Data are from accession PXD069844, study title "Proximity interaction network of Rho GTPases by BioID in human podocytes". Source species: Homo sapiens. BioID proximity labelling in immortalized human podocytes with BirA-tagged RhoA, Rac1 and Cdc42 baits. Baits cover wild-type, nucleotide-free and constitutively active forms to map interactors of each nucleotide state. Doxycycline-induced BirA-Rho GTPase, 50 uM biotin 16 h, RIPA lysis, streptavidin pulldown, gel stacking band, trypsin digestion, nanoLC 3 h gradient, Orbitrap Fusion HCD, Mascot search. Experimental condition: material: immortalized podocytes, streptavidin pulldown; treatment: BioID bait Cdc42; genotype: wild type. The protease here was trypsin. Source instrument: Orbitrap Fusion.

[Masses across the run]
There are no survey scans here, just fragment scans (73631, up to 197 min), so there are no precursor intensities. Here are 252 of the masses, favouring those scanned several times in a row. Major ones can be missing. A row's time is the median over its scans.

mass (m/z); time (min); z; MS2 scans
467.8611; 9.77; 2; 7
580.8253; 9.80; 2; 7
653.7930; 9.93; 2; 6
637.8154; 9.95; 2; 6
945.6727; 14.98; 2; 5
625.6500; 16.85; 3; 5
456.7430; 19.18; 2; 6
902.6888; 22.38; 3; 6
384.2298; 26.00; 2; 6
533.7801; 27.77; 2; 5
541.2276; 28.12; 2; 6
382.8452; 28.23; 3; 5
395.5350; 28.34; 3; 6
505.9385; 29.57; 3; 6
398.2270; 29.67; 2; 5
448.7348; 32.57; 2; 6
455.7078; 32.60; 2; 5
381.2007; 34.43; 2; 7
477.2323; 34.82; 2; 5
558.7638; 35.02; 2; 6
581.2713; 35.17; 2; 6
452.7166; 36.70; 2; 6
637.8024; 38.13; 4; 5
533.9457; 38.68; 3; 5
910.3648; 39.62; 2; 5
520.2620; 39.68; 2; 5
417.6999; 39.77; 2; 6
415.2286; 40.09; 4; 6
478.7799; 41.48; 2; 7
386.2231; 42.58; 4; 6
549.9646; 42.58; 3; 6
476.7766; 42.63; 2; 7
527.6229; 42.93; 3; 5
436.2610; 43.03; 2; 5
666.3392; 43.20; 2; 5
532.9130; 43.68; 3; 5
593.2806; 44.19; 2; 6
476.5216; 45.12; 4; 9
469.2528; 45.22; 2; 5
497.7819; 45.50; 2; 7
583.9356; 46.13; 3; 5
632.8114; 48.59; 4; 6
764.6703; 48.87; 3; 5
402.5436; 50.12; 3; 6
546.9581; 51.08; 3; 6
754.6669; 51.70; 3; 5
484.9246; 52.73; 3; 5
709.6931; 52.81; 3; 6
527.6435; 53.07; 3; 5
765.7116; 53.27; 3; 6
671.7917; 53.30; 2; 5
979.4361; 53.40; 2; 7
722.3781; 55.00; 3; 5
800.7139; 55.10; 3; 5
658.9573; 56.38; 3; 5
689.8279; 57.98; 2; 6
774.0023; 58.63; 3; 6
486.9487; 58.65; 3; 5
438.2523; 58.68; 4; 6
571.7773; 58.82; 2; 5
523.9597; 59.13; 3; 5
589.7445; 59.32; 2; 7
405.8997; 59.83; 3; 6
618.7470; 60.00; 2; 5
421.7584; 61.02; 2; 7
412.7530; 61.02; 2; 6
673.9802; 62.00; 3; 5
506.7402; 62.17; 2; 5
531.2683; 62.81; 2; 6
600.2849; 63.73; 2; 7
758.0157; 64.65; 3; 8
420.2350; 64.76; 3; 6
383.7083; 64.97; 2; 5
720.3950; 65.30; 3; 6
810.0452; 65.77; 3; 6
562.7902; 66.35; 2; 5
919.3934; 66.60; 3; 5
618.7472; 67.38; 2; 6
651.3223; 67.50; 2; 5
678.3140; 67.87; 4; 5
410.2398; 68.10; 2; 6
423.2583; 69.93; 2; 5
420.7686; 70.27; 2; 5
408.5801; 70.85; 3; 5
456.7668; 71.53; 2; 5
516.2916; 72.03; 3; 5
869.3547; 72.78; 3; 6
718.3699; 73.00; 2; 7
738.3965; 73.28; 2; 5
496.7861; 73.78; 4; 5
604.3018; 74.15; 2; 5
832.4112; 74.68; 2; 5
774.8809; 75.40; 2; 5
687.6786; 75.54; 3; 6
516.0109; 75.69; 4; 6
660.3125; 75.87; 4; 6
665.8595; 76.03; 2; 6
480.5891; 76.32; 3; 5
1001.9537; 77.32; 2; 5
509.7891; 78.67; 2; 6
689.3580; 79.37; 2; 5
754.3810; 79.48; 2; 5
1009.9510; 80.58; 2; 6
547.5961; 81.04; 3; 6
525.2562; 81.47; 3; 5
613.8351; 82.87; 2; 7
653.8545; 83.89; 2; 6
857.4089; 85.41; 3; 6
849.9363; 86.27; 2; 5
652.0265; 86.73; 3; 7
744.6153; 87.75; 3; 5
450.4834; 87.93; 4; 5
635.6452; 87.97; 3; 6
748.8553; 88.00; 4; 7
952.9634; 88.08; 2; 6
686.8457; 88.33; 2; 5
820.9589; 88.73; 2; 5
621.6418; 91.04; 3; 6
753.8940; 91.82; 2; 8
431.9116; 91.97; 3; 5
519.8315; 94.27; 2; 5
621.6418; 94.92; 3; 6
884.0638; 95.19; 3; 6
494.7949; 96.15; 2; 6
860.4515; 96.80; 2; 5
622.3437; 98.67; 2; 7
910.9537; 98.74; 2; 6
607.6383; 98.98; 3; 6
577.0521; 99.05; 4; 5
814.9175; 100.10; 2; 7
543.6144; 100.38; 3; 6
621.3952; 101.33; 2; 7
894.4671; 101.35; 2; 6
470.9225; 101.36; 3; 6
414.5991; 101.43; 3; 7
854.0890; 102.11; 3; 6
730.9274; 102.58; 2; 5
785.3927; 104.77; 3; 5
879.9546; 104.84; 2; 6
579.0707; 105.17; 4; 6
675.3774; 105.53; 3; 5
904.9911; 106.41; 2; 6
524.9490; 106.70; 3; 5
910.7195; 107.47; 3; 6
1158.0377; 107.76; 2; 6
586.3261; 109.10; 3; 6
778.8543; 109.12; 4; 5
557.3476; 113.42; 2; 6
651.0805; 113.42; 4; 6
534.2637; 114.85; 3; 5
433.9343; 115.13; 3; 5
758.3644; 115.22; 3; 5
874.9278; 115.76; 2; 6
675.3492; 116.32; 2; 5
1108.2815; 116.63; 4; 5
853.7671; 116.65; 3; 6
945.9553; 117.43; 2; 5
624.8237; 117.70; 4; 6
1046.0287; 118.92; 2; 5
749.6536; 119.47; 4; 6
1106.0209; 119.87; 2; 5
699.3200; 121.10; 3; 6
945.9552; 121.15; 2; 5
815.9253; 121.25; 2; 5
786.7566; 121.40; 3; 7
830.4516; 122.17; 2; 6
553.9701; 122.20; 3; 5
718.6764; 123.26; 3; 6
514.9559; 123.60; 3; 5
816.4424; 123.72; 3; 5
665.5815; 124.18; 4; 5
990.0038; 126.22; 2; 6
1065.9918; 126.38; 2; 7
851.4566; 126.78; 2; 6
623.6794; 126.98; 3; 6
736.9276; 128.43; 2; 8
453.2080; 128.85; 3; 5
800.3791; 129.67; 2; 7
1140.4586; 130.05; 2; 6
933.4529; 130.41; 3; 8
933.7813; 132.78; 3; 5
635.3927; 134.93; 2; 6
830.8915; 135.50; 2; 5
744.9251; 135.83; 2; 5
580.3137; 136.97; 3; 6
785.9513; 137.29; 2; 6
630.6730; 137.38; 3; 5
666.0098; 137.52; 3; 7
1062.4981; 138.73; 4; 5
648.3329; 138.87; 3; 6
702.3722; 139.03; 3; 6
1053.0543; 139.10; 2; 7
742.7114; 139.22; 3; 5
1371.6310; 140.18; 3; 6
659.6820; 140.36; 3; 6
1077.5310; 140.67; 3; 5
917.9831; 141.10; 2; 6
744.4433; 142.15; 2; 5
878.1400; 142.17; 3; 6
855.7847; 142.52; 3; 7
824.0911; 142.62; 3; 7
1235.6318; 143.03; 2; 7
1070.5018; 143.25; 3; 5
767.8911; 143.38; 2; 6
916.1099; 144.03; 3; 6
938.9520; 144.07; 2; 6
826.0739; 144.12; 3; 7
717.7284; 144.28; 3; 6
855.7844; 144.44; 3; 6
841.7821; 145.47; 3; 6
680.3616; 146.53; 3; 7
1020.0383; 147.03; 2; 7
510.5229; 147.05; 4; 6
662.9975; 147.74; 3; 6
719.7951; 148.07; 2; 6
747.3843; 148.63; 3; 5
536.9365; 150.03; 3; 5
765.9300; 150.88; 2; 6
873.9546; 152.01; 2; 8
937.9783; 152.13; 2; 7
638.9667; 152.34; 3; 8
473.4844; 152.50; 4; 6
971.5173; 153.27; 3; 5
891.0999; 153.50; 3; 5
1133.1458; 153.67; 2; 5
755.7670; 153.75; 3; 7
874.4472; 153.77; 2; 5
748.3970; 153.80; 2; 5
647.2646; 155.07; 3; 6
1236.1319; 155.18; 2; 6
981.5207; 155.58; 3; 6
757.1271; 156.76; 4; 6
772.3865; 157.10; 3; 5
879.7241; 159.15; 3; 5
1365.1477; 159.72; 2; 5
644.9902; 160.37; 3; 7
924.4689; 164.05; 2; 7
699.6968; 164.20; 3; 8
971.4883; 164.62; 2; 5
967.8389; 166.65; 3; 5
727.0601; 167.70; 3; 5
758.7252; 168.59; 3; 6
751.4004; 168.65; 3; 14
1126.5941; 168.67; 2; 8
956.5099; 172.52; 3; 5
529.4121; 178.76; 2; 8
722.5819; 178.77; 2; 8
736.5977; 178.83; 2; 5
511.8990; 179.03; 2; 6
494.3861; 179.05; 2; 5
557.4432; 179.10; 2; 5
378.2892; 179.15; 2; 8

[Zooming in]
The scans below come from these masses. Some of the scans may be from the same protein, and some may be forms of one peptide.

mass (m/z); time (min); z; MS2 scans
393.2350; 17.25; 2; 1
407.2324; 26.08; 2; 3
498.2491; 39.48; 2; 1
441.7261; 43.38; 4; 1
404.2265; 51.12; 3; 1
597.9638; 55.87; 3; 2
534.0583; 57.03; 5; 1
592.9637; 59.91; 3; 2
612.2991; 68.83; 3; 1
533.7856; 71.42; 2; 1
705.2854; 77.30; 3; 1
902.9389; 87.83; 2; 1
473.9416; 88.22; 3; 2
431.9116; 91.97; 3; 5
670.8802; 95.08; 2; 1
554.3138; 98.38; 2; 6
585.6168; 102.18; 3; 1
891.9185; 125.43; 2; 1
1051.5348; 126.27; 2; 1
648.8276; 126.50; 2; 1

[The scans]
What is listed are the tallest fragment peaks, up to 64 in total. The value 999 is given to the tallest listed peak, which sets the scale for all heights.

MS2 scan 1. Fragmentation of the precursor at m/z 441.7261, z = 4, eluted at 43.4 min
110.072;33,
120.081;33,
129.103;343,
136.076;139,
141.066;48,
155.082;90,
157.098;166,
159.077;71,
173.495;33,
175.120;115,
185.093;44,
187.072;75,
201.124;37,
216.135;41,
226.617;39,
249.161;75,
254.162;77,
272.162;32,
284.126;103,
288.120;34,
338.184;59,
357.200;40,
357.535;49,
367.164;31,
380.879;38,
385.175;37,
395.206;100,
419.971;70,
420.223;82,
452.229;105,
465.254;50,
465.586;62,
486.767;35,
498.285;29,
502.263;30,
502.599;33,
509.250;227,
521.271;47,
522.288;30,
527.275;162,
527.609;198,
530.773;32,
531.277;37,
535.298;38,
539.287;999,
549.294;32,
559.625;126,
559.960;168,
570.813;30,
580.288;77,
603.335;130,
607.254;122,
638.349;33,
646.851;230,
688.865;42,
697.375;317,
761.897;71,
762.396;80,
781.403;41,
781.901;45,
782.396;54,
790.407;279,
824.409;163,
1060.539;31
Interpretation: SPGETSKPRPFAGGGYR, 0.99
Source protein: NSFL1 cofactor p47 (NSFL1C, Q9UNZ2)
Assigned peaks:
ion	m/z
imm. F	120.081
imm. Y	136.076
int. PG	155.082
a2	157.098
int. GE-CO	159.077
y1	175.120
b2	185.093
int. GE	187.072
int. SK	216.135
y4++	226.617
int. PR	254.162
int. PGE	284.126
int. GET	288.120
y2	338.184
int. PGET	385.175
y3	395.206
y16++++	419.971
y16++++ 13C	420.223
y4	452.229
y13+++	465.254
y13+++ 13C	465.586
int. PRPF	498.285
y5	509.250
y15+++	527.275
y15+++ 13C	527.609
y10-NH3++	530.773
y10-NH3++ 13C	531.277
y10++	539.287
y16+++	559.625
y16+++ 13C	559.960
y6	580.288
y11++	603.335
y12++	646.851
y13-NH3++	688.865
y13++	697.375
y14++	761.897
y14++ 13C	762.396
y15-H2O++	781.403
y15-NH3++	781.901
y15-NH3++ 13C	782.396
y15++	790.407
y8	824.409
y10-NH3	1060.539

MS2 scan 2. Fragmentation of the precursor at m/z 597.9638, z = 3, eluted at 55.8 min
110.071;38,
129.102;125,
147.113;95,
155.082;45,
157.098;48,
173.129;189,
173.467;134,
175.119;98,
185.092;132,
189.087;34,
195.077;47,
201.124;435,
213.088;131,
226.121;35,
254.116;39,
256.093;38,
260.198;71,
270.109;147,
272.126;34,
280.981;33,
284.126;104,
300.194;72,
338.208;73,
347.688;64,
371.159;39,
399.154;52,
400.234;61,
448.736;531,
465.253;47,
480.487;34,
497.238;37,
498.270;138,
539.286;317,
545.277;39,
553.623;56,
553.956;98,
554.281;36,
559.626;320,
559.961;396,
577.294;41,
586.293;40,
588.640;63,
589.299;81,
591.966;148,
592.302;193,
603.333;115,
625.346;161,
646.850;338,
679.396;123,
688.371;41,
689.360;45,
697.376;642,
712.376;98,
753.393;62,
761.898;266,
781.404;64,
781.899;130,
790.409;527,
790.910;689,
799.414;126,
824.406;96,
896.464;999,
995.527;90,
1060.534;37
Interpretation: (+27.99)-SPGETSKPRPFAGGGYR, 0.50; alternatively S(+27.99)PGETSKPRPFAGGGYR, 0.35
The site of the modification is ambiguous.
Source protein: NSFL1 cofactor p47 (NSFL1C, Q9UNZ2)
Assigned peaks under the best match:
ion	m/z
y1	175.119
a2	185.092
b2-H2O	195.077
b2	213.088
b3	270.109
int. PGE	284.126
a4	371.159
b4	399.154
y10++	539.286
y16+++	559.626
y16+++ 13C	559.961
parent-H2O+++	591.966
parent-H2O+++ 13C	592.302
y11++	603.333
y12++	646.850
y13-H2O++	688.371
y13++	697.376
y14-NH3++	753.393
y14++	761.898
y15-H2O++	781.404
y15-NH3++	781.899
y15++	790.409
y15++ 13C	790.910
y8	824.406
y10-NH3	1060.534

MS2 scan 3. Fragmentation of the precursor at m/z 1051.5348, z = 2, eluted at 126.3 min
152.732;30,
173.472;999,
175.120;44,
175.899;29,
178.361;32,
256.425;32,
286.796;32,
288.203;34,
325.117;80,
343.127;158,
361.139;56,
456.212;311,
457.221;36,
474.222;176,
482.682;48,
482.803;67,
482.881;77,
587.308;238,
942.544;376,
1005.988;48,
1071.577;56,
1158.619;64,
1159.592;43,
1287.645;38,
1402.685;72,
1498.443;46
Interpretation: (+27.99)-ASSSILIDESEPTTNIQIR, 0.85
Source protein: NSFL1 cofactor p47 (NSFL1C, Q9UNZ2)
Assigned peaks:
ion	m/z
y1	175.120
y2	288.203
b4-H2O	343.127
b4	361.139
b5-H2O	456.212
b5	474.222
b6	587.308
y8	942.544
y9	1071.577
y10	1158.619
y11	1287.645
y12	1402.685

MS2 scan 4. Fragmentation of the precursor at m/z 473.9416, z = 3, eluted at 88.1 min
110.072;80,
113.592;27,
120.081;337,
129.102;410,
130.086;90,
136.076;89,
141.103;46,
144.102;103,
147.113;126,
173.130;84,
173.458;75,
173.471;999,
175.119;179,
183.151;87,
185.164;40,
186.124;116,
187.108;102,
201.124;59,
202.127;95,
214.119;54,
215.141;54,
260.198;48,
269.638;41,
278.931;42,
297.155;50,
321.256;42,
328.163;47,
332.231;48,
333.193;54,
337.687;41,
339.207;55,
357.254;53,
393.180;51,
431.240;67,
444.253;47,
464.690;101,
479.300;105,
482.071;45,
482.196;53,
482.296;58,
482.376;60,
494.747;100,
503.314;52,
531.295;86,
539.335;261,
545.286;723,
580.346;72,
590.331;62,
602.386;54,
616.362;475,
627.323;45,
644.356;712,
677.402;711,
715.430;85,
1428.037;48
Interpretation: (+27.99)-RFVNVVPTFGKK, 0.80
Source protein: Ubiquitin-like FUBI-ribosomal protein eS30 fusion protein (FAU, P62861), if the peptide is right
Assigned peaks:
ion	m/z
imm. F	120.081
y1-H2O	129.102
y1-NH3	130.086
y1	147.113
y3	332.231
int. FGK	333.193
y6++	339.207
b3	431.240
y4	479.300
int. PTFGK	531.295
b4	545.286
y5	580.346
a5	616.362
b5-NH3	627.323
b5	644.356
y6	677.402

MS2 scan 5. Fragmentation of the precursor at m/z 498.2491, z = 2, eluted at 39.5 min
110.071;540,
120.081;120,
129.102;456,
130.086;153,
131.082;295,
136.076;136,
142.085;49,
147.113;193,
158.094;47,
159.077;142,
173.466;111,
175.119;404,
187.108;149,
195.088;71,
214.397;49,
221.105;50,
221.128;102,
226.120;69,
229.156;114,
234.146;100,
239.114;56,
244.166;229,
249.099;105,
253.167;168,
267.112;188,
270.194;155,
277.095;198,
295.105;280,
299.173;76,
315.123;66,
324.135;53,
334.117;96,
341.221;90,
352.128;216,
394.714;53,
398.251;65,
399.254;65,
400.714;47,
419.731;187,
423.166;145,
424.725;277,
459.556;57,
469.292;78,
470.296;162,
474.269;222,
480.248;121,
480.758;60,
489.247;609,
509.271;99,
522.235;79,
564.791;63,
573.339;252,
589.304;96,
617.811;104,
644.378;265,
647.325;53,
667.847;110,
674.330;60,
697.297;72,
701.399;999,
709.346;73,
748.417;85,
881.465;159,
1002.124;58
Interpretation: (+27.99)-EHGAVAVER, 0.85
Source protein: NSFL1 cofactor p47 (NSFL1C, Q9UNZ2)
Assigned peaks:
ion	m/z
imm. H	110.071
y1-NH3	158.094
y1	175.119
int. HG	195.088
a2	267.112
b2-H2O	277.095
b2	295.105
int. GAVA	299.173
a3	324.135
b3-H2O	334.117
int. AVAV	341.221
b3	352.128
y8++	419.731
b4	423.166
y4	474.269
parent-H2O++	489.247
b5	522.235
y5	573.339
y6	644.378
b7-H2O	674.330
y7	701.399

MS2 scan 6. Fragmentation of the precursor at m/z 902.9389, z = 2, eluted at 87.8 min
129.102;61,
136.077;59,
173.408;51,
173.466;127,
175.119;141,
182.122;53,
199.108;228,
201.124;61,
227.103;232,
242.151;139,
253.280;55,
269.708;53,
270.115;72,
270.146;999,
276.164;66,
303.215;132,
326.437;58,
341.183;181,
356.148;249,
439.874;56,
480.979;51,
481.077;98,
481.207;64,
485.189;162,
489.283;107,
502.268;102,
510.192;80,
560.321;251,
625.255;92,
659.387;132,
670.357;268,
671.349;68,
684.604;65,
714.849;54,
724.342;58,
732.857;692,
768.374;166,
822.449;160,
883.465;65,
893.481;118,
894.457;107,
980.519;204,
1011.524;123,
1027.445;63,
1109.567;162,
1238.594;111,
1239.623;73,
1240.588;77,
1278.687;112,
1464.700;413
Interpretation: (+27.99)-LGAAPEEESAYVAGEKR, 0.90
Source protein: NSFL1 cofactor p47 (NSFL1C, Q9UNZ2)
Assigned peaks:
ion	m/z
imm. Y	136.077
y1	175.119
b2	199.108
int. PE	227.103
a3	242.151
b3	270.146
y2	303.215
b4	341.183
int. PEE	356.148
int. PEEE	485.189
y4	489.283
y5	560.321
y6	659.387
y13-NH3++	724.342
y13++	732.857
y14++	768.374
y7	822.449
y8	893.481
y9	980.519
y10	1109.567
y11	1238.594
y13	1464.700

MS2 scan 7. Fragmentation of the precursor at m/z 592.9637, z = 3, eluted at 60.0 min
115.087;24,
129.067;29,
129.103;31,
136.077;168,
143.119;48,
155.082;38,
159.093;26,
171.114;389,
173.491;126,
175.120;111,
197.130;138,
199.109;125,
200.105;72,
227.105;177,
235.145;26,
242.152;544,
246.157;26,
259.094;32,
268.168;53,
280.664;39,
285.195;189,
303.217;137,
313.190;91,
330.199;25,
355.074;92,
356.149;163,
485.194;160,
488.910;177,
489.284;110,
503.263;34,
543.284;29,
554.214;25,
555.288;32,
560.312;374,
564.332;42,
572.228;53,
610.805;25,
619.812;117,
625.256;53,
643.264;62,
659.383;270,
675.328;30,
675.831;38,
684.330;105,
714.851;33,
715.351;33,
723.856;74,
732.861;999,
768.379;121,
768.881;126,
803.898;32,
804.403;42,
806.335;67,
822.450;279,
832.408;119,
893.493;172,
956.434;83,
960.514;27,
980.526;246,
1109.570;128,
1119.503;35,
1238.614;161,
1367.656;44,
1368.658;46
Relative to scan 6, the neutral mass is about 27.99 Da lighter. Shared peaks include scan 6's y4, y7, y8, y9, y10, y11, y13++ and y14++. Moved by the same mass: scan 6's b2 to 171.114, b3 to 242.152, b4 to 313.190.
Interpretation: LGAAPEEESAYVAGEKR, 0.99
Source protein: NSFL1 cofactor p47 (NSFL1C, Q9UNZ2)
Assigned peaks:
ion	m/z
int. GA	129.067
imm. Y	136.077
a2	143.119
b2	171.114
y1	175.120
int. PE-CO	199.109
int. GAA	200.105
int. PE	227.105
b3	242.152
int. EE	259.094
y5++	280.664
a4	285.195
y2	303.217
b4	313.190
y6++	330.199
int. PEE	356.149
int. PEEE	485.194
y4	489.284
y10++	555.288
int. PEEES	572.228
y11-H2O++	610.805
y11++	619.812
int. PEEESA	643.264
y12-H2O++	675.328
y12-H2O++ 13C	675.831
y12++	684.330
y13-H2O++	723.856
y13++	732.861
y14++	768.379
y14++ 13C	768.881
y15++	803.898
y15++ 13C	804.403
y7	822.450
y16++	832.408
y8	893.493
y9	980.526
y10	1109.570
y11	1238.614
y12	1367.656
y12 13C	1368.658

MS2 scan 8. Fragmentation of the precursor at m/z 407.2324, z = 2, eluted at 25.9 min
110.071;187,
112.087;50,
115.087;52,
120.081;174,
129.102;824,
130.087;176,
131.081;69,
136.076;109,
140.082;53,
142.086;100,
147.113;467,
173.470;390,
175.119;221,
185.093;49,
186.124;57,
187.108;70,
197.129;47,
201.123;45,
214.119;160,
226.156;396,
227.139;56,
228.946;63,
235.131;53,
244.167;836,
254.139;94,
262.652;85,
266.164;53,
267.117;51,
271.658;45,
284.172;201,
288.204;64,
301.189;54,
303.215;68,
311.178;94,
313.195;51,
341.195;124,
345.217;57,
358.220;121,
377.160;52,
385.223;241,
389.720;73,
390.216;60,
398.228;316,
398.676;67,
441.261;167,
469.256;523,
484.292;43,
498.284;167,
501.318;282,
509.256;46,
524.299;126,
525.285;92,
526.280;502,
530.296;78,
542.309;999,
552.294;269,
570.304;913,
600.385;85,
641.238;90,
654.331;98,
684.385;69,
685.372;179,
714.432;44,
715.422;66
Interpretation: (+27.99)-VRGQTPK, 0.85
Source protein: Ubiquitin-like FUBI-ribosomal protein eS30 fusion protein (FAU, P62861)
Assigned peaks:
ion	m/z
imm. R-NH3	112.087
y1-H2O	129.102
y1-NH3	130.087
y1	147.113
y2-H2O	226.156
y2-NH3	227.139
b4++	235.131
y2	244.167
b2-H2O	266.164
b2	284.172
a3	313.195
b3	341.195
y3	345.217
parent-H2O++	398.228
a4	441.261
b4	469.256
y5	530.296
a5	542.309
b5-H2O	552.294
b5	570.304

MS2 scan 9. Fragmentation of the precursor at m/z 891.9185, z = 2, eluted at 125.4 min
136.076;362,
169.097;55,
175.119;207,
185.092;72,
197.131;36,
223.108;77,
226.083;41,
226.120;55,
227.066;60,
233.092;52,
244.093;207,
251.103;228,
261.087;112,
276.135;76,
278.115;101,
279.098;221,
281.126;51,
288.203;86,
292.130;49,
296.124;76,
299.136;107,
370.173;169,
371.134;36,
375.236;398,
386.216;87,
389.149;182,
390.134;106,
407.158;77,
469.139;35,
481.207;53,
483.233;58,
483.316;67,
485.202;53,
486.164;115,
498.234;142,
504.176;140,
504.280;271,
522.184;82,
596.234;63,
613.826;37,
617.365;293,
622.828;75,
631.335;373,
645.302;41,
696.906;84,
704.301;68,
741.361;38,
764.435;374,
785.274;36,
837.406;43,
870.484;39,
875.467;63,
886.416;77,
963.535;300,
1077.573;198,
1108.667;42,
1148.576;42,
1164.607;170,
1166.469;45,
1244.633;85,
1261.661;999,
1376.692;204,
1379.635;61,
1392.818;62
Interpretation: S(+27.99)YQDPSNAQFLESIR, 0.55; alternatively (+27.99)-SYQDPSNAQFLESIR, 0.20
The site of the modification is ambiguous.
Source protein: NSFL1 cofactor p47 (NSFL1C, Q9UNZ2), if the peptide is right
Assigned peaks under the best match:
ion	m/z
imm. Y	136.076
y1	175.119
int. PS	185.092
int. QD	244.093
a2	251.103
b2-H2O	261.087
int. QF	276.135
b2	279.098
int. PSN-H2O	281.126
y2	288.203
int. YQ	292.130
int. PSN	299.136
int. PSNA	370.173
y3	375.236
b3-H2O	389.149
b3-NH3	390.134
b3	407.158
int. PSNAQ	498.234
b4-H2O	504.176
y4	504.280
b4	522.184
y5	617.365
y11-NH3++	622.828
y11++	631.335
int. PSNAQF	645.302
y6	764.435
y7-NH3	875.467
y8	963.535
y9	1077.573
y10	1164.607
b10	1166.469
y11-NH3	1244.633
y11	1261.661
y12	1376.692

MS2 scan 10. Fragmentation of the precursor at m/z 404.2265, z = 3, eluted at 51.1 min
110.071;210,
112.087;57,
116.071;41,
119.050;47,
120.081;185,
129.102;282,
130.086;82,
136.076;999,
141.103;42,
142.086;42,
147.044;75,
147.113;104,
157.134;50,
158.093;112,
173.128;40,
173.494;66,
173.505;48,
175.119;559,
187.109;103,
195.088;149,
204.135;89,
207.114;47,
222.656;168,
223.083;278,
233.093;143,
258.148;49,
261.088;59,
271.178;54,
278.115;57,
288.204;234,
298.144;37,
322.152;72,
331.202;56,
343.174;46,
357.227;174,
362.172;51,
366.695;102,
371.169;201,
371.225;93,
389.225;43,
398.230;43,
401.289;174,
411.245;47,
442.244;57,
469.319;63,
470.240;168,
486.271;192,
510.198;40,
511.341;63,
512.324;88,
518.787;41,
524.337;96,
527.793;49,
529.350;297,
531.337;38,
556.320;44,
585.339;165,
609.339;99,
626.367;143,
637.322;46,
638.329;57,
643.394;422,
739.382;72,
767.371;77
Interpretation: (+27.99)-RGEVPAELRR, 0.35
Source protein: NSFL1 cofactor p47 (NSFL1C, Q9UNZ2), if the peptide is right
Assigned peaks:
ion	m/z
imm. R-NH3	112.087
y1-NH3	158.093
y1	175.119
y3++	222.656
int. PAE	298.144
a3	343.174
b3	371.169
y6++	371.225
parent-H2O+++	398.230
a4	442.244
b4	470.240
b9++	518.787
y4-NH3	556.320
y5-H2O	626.367
b6	638.329
a7	739.382
b7	767.371

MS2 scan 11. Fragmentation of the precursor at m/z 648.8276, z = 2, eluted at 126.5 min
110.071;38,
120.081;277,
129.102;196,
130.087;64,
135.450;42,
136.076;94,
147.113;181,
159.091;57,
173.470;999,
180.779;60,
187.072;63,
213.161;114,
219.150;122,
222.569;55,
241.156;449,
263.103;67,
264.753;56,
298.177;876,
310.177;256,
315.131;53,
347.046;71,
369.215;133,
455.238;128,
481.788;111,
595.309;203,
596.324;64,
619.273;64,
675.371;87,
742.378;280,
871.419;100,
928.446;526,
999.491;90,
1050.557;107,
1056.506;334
Interpretation: (+27.99)-VIGAGEFGEVYK, 0.90
Source protein: Ephrin type-A receptor 2 (EPHA2, P29317) (or a close relative)
Assigned peaks:
ion	m/z
imm. F	120.081
y1-H2O	129.102
y1-NH3	130.087
imm. Y	136.076
y1	147.113
int. GE	187.072
a2	213.161
b2	241.156
b3	298.177
y2	310.177
int. GAGE	315.131
b4	369.215
y5	595.309
y6	742.378
y7	871.419
y8	928.446
y9	999.491
y10	1056.506

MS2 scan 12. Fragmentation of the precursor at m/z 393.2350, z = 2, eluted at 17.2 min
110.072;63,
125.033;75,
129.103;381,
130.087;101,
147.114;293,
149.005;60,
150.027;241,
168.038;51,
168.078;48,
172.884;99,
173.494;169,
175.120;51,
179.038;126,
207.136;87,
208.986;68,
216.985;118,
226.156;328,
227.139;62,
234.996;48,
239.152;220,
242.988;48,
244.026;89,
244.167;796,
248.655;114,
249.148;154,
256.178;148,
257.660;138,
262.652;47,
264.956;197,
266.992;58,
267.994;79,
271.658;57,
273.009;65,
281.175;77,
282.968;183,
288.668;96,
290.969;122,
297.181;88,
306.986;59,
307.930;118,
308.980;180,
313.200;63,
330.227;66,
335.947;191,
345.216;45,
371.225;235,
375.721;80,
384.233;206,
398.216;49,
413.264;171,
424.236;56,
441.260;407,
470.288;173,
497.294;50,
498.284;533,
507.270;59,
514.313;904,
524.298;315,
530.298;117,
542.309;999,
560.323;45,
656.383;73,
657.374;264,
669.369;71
Against scan 8, this peptide measures about 27.99 Da lighter. The peaks in common include that scan's y1, y2, y3 and y5. Shifted by that mass: that scan's b2 to 256.178, b3 to 313.200, b4 to 441.260, b5 to 542.309.
Interpretation: VRGQTPK, 0.95
Source protein: Ubiquitin-like FUBI-ribosomal protein eS30 fusion protein (FAU, P62861)
Assigned peaks:
ion	m/z
y1-H2O	129.103
y1-NH3	130.087
y1	147.114
y2-H2O	226.156
y2-NH3	227.139
b2-NH3	239.152
y2	244.167
b2	256.178
b5-H2O++	262.652
b5++	271.658
b3	313.200
y3	345.216
parent-H2O++	384.233
a4	413.264
b4-NH3	424.236
b4	441.260
a5	514.313
b5-H2O	524.298
y5	530.298
b5	542.309
y6-NH3	669.369

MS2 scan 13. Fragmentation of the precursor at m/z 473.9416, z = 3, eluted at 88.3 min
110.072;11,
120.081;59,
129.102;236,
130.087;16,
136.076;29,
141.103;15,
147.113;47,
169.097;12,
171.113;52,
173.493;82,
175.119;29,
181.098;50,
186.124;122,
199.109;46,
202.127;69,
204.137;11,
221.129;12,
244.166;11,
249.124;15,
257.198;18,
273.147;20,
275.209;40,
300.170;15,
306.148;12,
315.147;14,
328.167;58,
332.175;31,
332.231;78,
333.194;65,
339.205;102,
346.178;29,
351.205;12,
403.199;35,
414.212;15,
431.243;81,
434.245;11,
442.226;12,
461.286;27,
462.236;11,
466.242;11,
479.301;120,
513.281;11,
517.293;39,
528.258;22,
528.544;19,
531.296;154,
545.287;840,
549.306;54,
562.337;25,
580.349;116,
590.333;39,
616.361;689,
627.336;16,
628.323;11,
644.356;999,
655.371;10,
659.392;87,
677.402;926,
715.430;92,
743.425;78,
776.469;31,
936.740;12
Interpretation: (+27.99)-RFVNVVPTFGKK, 0.90
Source protein: Ubiquitin-like FUBI-ribosomal protein eS30 fusion protein (FAU, P62861)
Assigned peaks:
ion	m/z
imm. F	120.081
y1-H2O	129.102
y1-NH3	130.087
y1	147.113
int. PT-CO	171.113
int. PT-H2O	181.098
int. GK	186.124
int. PT	199.109
int. TF-CO	221.129
int. TF	249.124
y2-H2O	257.198
b4++	273.147
y2	275.209
int. TFG	306.148
b2-NH3	315.147
int. PTF-H2O	328.167
b2	332.175
y3	332.231
int. FGK	333.194
y6++	339.205
int. PTF	346.178
int. PTFG	403.199
b3-NH3	414.212
b3	431.243
int. TFGK	434.245
y4	479.301
a4	517.293
b4-NH3	528.258
int. PTFGK	531.296
b4	545.287
y5-H2O	562.337
y5	580.349
a5	616.361
b5	644.356
y6-H2O	659.392
y6	677.402
a6	715.430
b6	743.425
y7	776.469

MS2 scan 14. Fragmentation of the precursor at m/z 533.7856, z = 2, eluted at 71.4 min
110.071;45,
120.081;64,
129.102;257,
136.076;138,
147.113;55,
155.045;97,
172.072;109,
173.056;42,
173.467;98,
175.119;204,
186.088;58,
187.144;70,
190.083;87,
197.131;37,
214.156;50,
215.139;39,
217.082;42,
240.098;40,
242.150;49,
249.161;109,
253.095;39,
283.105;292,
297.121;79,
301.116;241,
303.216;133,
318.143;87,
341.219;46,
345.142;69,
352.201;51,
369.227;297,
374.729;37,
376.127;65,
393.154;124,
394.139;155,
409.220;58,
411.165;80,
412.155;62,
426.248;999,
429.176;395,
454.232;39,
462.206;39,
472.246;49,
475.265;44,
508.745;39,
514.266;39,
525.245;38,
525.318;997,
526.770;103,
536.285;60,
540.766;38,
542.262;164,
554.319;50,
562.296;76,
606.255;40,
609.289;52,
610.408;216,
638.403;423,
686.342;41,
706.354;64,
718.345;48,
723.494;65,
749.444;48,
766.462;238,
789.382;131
Interpretation: (+27.99)-SGQQIVGPPR, 0.75; alternatively S(+27.99)GQQIVGPPR, 0.10
The site of the modification is ambiguous.
Source protein: NSFL1 cofactor p47 (NSFL1C, Q9UNZ2)
Assigned peaks under the best match:
ion	m/z
b2-H2O	155.045
b2	173.056
y1	175.119
int. GQ	186.088
int. QI-CO	214.156
int. QI	242.150
b3-H2O	283.105
b3	301.116
int. QIV	341.219
y3-NH3	352.201
y3	369.227
y4-NH3	409.220
b4-H2O	411.165
y4	426.248
b4	429.176
a5	514.266
y5	525.318
b5	542.262
y6	638.403
y7	766.462

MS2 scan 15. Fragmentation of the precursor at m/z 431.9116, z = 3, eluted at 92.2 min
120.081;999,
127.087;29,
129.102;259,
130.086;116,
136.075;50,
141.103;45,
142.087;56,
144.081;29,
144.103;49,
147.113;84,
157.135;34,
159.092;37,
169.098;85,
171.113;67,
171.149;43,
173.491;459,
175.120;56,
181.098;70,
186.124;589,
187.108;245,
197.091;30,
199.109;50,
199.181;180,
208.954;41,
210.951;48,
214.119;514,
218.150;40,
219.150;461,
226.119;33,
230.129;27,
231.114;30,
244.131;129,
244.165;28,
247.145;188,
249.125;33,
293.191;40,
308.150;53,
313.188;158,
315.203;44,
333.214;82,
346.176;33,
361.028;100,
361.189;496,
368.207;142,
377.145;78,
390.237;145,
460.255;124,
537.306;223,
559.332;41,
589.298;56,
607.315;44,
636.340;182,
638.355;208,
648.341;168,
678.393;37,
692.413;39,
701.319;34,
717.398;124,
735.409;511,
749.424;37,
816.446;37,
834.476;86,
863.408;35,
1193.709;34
Interpretation: FVNVVPTFGK(+58.01)K, 0.75
Source protein: Ubiquitin-like FUBI-ribosomal protein eS30 fusion protein (FAU, P62861), if the peptide is right
Assigned peaks:
ion	m/z
imm. F	120.081
y1-H2O	129.102
y1-NH3	130.086
y1	147.113
int. PT-CO	171.113
int. PT-H2O	181.098
int. VN-CO	186.124
y3-NH3++	187.108
int. PT	199.109
int. VN	214.119
a2	219.150
int. TF-H2O	231.114
int. GK(+58.01)	244.131
b2	247.145
int. TF	249.125
int. VNV	313.188
y2-H2O	315.203
y2	333.214
int. PTF	346.176
b3	361.189
y6++	368.207
y3	390.237
b4	460.255
y4	537.306
b5	559.332
int. PTFGK(+58.01)	589.298
y5	638.355
y6-H2O	717.398
y6	735.409
y7	834.476

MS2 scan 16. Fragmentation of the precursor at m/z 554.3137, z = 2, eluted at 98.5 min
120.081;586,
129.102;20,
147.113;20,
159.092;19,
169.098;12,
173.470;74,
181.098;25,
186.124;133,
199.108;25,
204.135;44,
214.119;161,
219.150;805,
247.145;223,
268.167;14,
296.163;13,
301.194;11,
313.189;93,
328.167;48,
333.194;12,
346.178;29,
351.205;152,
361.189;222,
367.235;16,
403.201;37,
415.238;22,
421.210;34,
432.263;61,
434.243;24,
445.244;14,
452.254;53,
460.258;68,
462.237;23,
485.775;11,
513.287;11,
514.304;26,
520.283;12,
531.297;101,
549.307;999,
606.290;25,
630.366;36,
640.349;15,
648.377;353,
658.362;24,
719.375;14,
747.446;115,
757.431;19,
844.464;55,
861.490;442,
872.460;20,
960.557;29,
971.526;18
Interpretation: FVNVVPTFGK, 0.99
Source protein: Ubiquitin-like FUBI-ribosomal protein eS30 fusion protein (FAU, P62861)
Assigned peaks:
ion	m/z
imm. F	120.081
y1-H2O	129.102
y1	147.113
int. PT-H2O	181.098
y2-H2O	186.124
int. PT	199.108
y2	204.135
int. VN	214.119
a2	219.150
b2	247.145
int. VNV	313.189
int. PTF-H2O	328.167
a3	333.194
int. PTF	346.178
y3	351.205
b3	361.189
int. PTFG	403.201
a4	432.263
y4-H2O	434.243
int. VPTF	445.244
y4	452.254
b4	460.258
y5-H2O	531.297
y5	549.307
y6-H2O	630.366
y6	648.377
y7	747.446
b7	757.431
y8-NH3	844.464
y8	861.490
y9	960.557

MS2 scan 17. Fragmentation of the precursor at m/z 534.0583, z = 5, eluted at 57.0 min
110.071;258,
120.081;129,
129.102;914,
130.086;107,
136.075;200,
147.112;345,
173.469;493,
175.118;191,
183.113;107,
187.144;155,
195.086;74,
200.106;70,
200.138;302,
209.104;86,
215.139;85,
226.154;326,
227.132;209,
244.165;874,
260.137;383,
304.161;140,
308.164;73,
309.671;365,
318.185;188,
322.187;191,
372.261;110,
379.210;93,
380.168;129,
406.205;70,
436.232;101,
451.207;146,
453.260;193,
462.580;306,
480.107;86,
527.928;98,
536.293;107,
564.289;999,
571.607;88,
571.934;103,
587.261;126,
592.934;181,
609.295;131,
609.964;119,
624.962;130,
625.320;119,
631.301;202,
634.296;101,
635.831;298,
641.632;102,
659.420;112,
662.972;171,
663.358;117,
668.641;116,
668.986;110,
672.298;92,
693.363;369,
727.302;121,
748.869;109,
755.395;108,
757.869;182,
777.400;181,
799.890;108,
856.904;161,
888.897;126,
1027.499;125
Interpretation: LAHGGQVNLDM(+15.99)EDHRDEDFVKPK, 0.99
Source protein: NSFL1 cofactor p47 (NSFL1C, Q9UNZ2)
Assigned peaks:
ion	m/z
imm. H	110.071
imm. F	120.081
y1-H2O	129.102
y1-NH3	130.086
y1	147.112
y2-H2O	226.154
y2	244.165
b3	322.187
y3	372.261
b4	379.210
int. HGGQ	380.168
b5	436.232
a6	536.293
b6	564.289
y14+++	592.934
y10++	635.831
b7	663.358
y16+++	668.641
y12++	757.869
b8	777.400
y14++	888.897

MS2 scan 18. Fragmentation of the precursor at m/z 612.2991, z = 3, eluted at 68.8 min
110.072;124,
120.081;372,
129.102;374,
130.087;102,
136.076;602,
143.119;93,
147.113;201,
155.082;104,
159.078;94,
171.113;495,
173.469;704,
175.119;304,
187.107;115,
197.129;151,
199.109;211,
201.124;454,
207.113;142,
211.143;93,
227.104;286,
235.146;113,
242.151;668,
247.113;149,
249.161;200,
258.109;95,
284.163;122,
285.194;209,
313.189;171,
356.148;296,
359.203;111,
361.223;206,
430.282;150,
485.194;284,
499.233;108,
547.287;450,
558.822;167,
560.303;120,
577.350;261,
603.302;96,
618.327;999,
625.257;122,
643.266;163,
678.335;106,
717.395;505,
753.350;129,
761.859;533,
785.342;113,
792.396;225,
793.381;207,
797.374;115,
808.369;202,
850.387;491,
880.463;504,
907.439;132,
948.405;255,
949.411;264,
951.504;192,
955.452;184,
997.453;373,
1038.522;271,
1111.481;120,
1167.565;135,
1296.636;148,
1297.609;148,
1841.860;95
Against scan 7, the neutral mass is about 58.01 Da heavier. Shared peaks include that scan's b2, b3, b4 and y1. Moved by the same mass, divided by the ion's charge: that scan's y2 to 361.223, y4 to 547.287, y6++ to 359.203, y7 to 880.463, y8 to 951.504.
Interpretation: LGAAPEEESAYVAGEK(+58.01)R, 0.75
Source protein: NSFL1 cofactor p47 (NSFL1C, Q9UNZ2), if the peptide is right
Assigned peaks:
ion	m/z
imm. Y	136.076
a2	143.119
int. SA	159.078
b2	171.113
y1	175.119
int. PE-CO	199.109
int. PE	227.104
b3	242.151
int. AGE	258.109
a4	285.194
b4	313.189
int. PEE	356.148
y6++	359.203
y2	361.223
int. PEEE	485.194
y4	547.287
y5	618.327
int. PEEESA	643.266
y6	717.395
y13-NH3++	753.350
y13++	761.859
b8	797.374
y7	880.463
y8	951.504
b10	955.452
y9	1038.522
y10	1167.565
y11	1296.636

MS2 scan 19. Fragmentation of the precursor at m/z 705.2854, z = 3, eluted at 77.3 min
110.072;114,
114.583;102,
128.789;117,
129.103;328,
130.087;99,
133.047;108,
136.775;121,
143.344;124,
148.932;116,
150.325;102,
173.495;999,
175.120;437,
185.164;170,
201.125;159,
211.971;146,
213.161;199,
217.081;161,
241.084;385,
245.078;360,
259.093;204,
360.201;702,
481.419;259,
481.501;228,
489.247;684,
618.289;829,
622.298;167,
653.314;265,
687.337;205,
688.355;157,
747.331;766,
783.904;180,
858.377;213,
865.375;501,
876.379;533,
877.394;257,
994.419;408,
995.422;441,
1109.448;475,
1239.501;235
Interpretation: (+27.99)-DLIHDQDEDEEEEEGQR, 0.45
Source protein: NSFL1 cofactor p47 (NSFL1C, Q9UNZ2), if the peptide is right
Assigned peaks:
ion	m/z
imm. H	110.072
y1	175.120
int. EE-H2O	241.084
int. DE	245.078
int. EE	259.093
y3	360.201
y4	489.247
y5	618.289
b5	622.298
y6	747.331
y7-H2O	858.377
b7	865.375
y7	876.379
b8	994.419
b8 13C	995.422
b9	1109.448

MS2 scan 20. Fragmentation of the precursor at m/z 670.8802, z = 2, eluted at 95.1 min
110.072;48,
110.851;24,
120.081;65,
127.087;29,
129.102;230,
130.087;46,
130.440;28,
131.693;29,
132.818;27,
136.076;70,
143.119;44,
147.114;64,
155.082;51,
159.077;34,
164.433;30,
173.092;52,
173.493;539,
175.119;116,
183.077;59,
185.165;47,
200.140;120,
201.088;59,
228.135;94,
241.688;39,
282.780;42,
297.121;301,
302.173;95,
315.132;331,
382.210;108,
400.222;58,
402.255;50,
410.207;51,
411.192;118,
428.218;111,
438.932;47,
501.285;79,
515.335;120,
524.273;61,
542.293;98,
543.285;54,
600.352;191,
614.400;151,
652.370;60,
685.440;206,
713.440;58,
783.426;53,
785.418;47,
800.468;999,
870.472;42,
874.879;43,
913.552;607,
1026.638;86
Interpretation: EANLLN(+0.98)AVIVQR, 0.99
Source protein: NSFL1 cofactor p47 (NSFL1C, Q9UNZ2)
Assigned peaks:
ion	m/z
a2	173.092
y1	175.119
b2-H2O	183.077
int. NL-CO	200.140
b2	201.088
int. NL	228.135
b3-H2O	297.121
b3	315.132
a4	400.222
y3	402.255
b4-H2O	410.207
b4-NH3	411.192
b4	428.218
y4	515.335
b5-NH3	524.273
y5	614.400
y6	685.440
y7	800.468
y8	913.552
y9	1026.638

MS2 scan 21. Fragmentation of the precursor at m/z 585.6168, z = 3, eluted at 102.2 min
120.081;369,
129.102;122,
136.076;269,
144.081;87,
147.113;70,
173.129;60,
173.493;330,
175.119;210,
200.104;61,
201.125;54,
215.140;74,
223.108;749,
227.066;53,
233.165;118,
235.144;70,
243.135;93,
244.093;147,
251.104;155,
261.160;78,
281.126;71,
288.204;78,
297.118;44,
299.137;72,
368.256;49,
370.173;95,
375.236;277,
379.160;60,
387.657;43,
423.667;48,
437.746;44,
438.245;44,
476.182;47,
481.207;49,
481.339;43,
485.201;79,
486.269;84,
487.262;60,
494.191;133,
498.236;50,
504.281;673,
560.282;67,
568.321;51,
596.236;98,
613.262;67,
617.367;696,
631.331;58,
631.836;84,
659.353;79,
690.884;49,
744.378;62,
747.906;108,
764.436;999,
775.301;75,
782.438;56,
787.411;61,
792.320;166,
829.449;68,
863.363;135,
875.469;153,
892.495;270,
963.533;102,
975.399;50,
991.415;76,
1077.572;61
Interpretation: SYQDPSNAQFLESIR, 0.99
Source protein: NSFL1 cofactor p47 (NSFL1C, Q9UNZ2)
Assigned peaks:
ion	m/z
imm. F	120.081
imm. Y	136.076
int. SI-CO	173.129
y1	175.119
int. AQ	200.104
int. SI	201.125
int. LE-CO	215.140
a2	223.108
int. FL-CO	233.165
int. LE	243.135
int. QD	244.093
b2	251.104
int. FL	261.160
int. PSN-H2O	281.126
y2	288.204
int. PSN	299.137
int. PSNA	370.173
y3	375.236
b3	379.160
y7-H2O++	437.746
y7-H2O++ 13C	438.245
b4-H2O	476.182
y4-H2O	486.269
b4	494.191
int. PSNAQ	498.236
y4	504.281
y5	617.367
y11++	631.331
y11++ 13C	631.836
y6	764.436
b7-NH3	775.301
b7	792.320
b8	863.363
y7-NH3	875.469
y7	892.495
y8	963.533
b9	991.415
y9	1077.572

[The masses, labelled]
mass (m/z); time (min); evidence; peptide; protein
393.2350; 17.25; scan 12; VRGQTPK; FAU
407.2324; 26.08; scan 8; (+27.99)-VRGQTPK; FAU
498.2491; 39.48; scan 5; (+27.99)-EHGAVAVER; NSFL1C
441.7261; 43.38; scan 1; SPGETSKPRPFAGGGYR; NSFL1C
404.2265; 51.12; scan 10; (+27.99)-RGEVPAELRR (only a guess); NSFL1C, if the peptide is right
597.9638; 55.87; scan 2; (+27.99)-SPGETSKPRPFAGGGYR (site uncertain); NSFL1C
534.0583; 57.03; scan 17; LAHGGQVNLDM(+15.99)EDHRDEDFVKPK; NSFL1C
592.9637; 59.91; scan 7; LGAAPEEESAYVAGEKR; NSFL1C
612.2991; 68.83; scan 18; LGAAPEEESAYVAGEK(+58.01)R (uncertain); NSFL1C, if the peptide is right
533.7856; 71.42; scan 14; (+27.99)-SGQQIVGPPR (site uncertain); NSFL1C
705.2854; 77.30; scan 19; (+27.99)-DLIHDQDEDEEEEEGQR (only a guess); NSFL1C, if the peptide is right
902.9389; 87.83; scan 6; (+27.99)-LGAAPEEESAYVAGEKR; NSFL1C
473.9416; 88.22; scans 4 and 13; (+27.99)-RFVNVVPTFGKK; FAU
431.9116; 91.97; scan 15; FVNVVPTFGK(+58.01)K (uncertain); FAU, if the peptide is right
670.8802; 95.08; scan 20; EANLLN(+0.98)AVIVQR; NSFL1C
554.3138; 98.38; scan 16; FVNVVPTFGK; FAU
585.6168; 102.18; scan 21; SYQDPSNAQFLESIR; NSFL1C
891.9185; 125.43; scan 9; S(+27.99)YQDPSNAQFLESIR (uncertain); NSFL1C, if the peptide is right
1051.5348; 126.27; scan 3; (+27.99)-ASSSILIDESEPTTNIQIR; NSFL1C
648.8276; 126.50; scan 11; (+27.99)-VIGAGEFGEVYK; EPHA2 (or a close relative)

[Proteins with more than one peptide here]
- Scans 1, 2, 3, 5, 6, 7, 14, 17, 20 and 21: 8 peptides of NSFL1 cofactor p47 (NSFL1C, Q9UNZ2). These scans cover residues 102-111, 128-136, 140-173, 200-214, 225-247, 283-301 and 357-368 of its 370 residues. Scans 9, 10, 18 and 19 may belong here too.
- Scans 8, 12, 13 and 16: 3 peptides of Ubiquitin-like FUBI-ribosomal protein eS30 fusion protein (FAU, P62861). These scans cover residues 86-92 and 115-126 of its 133 residues. Scans 4 and 15 may belong here too.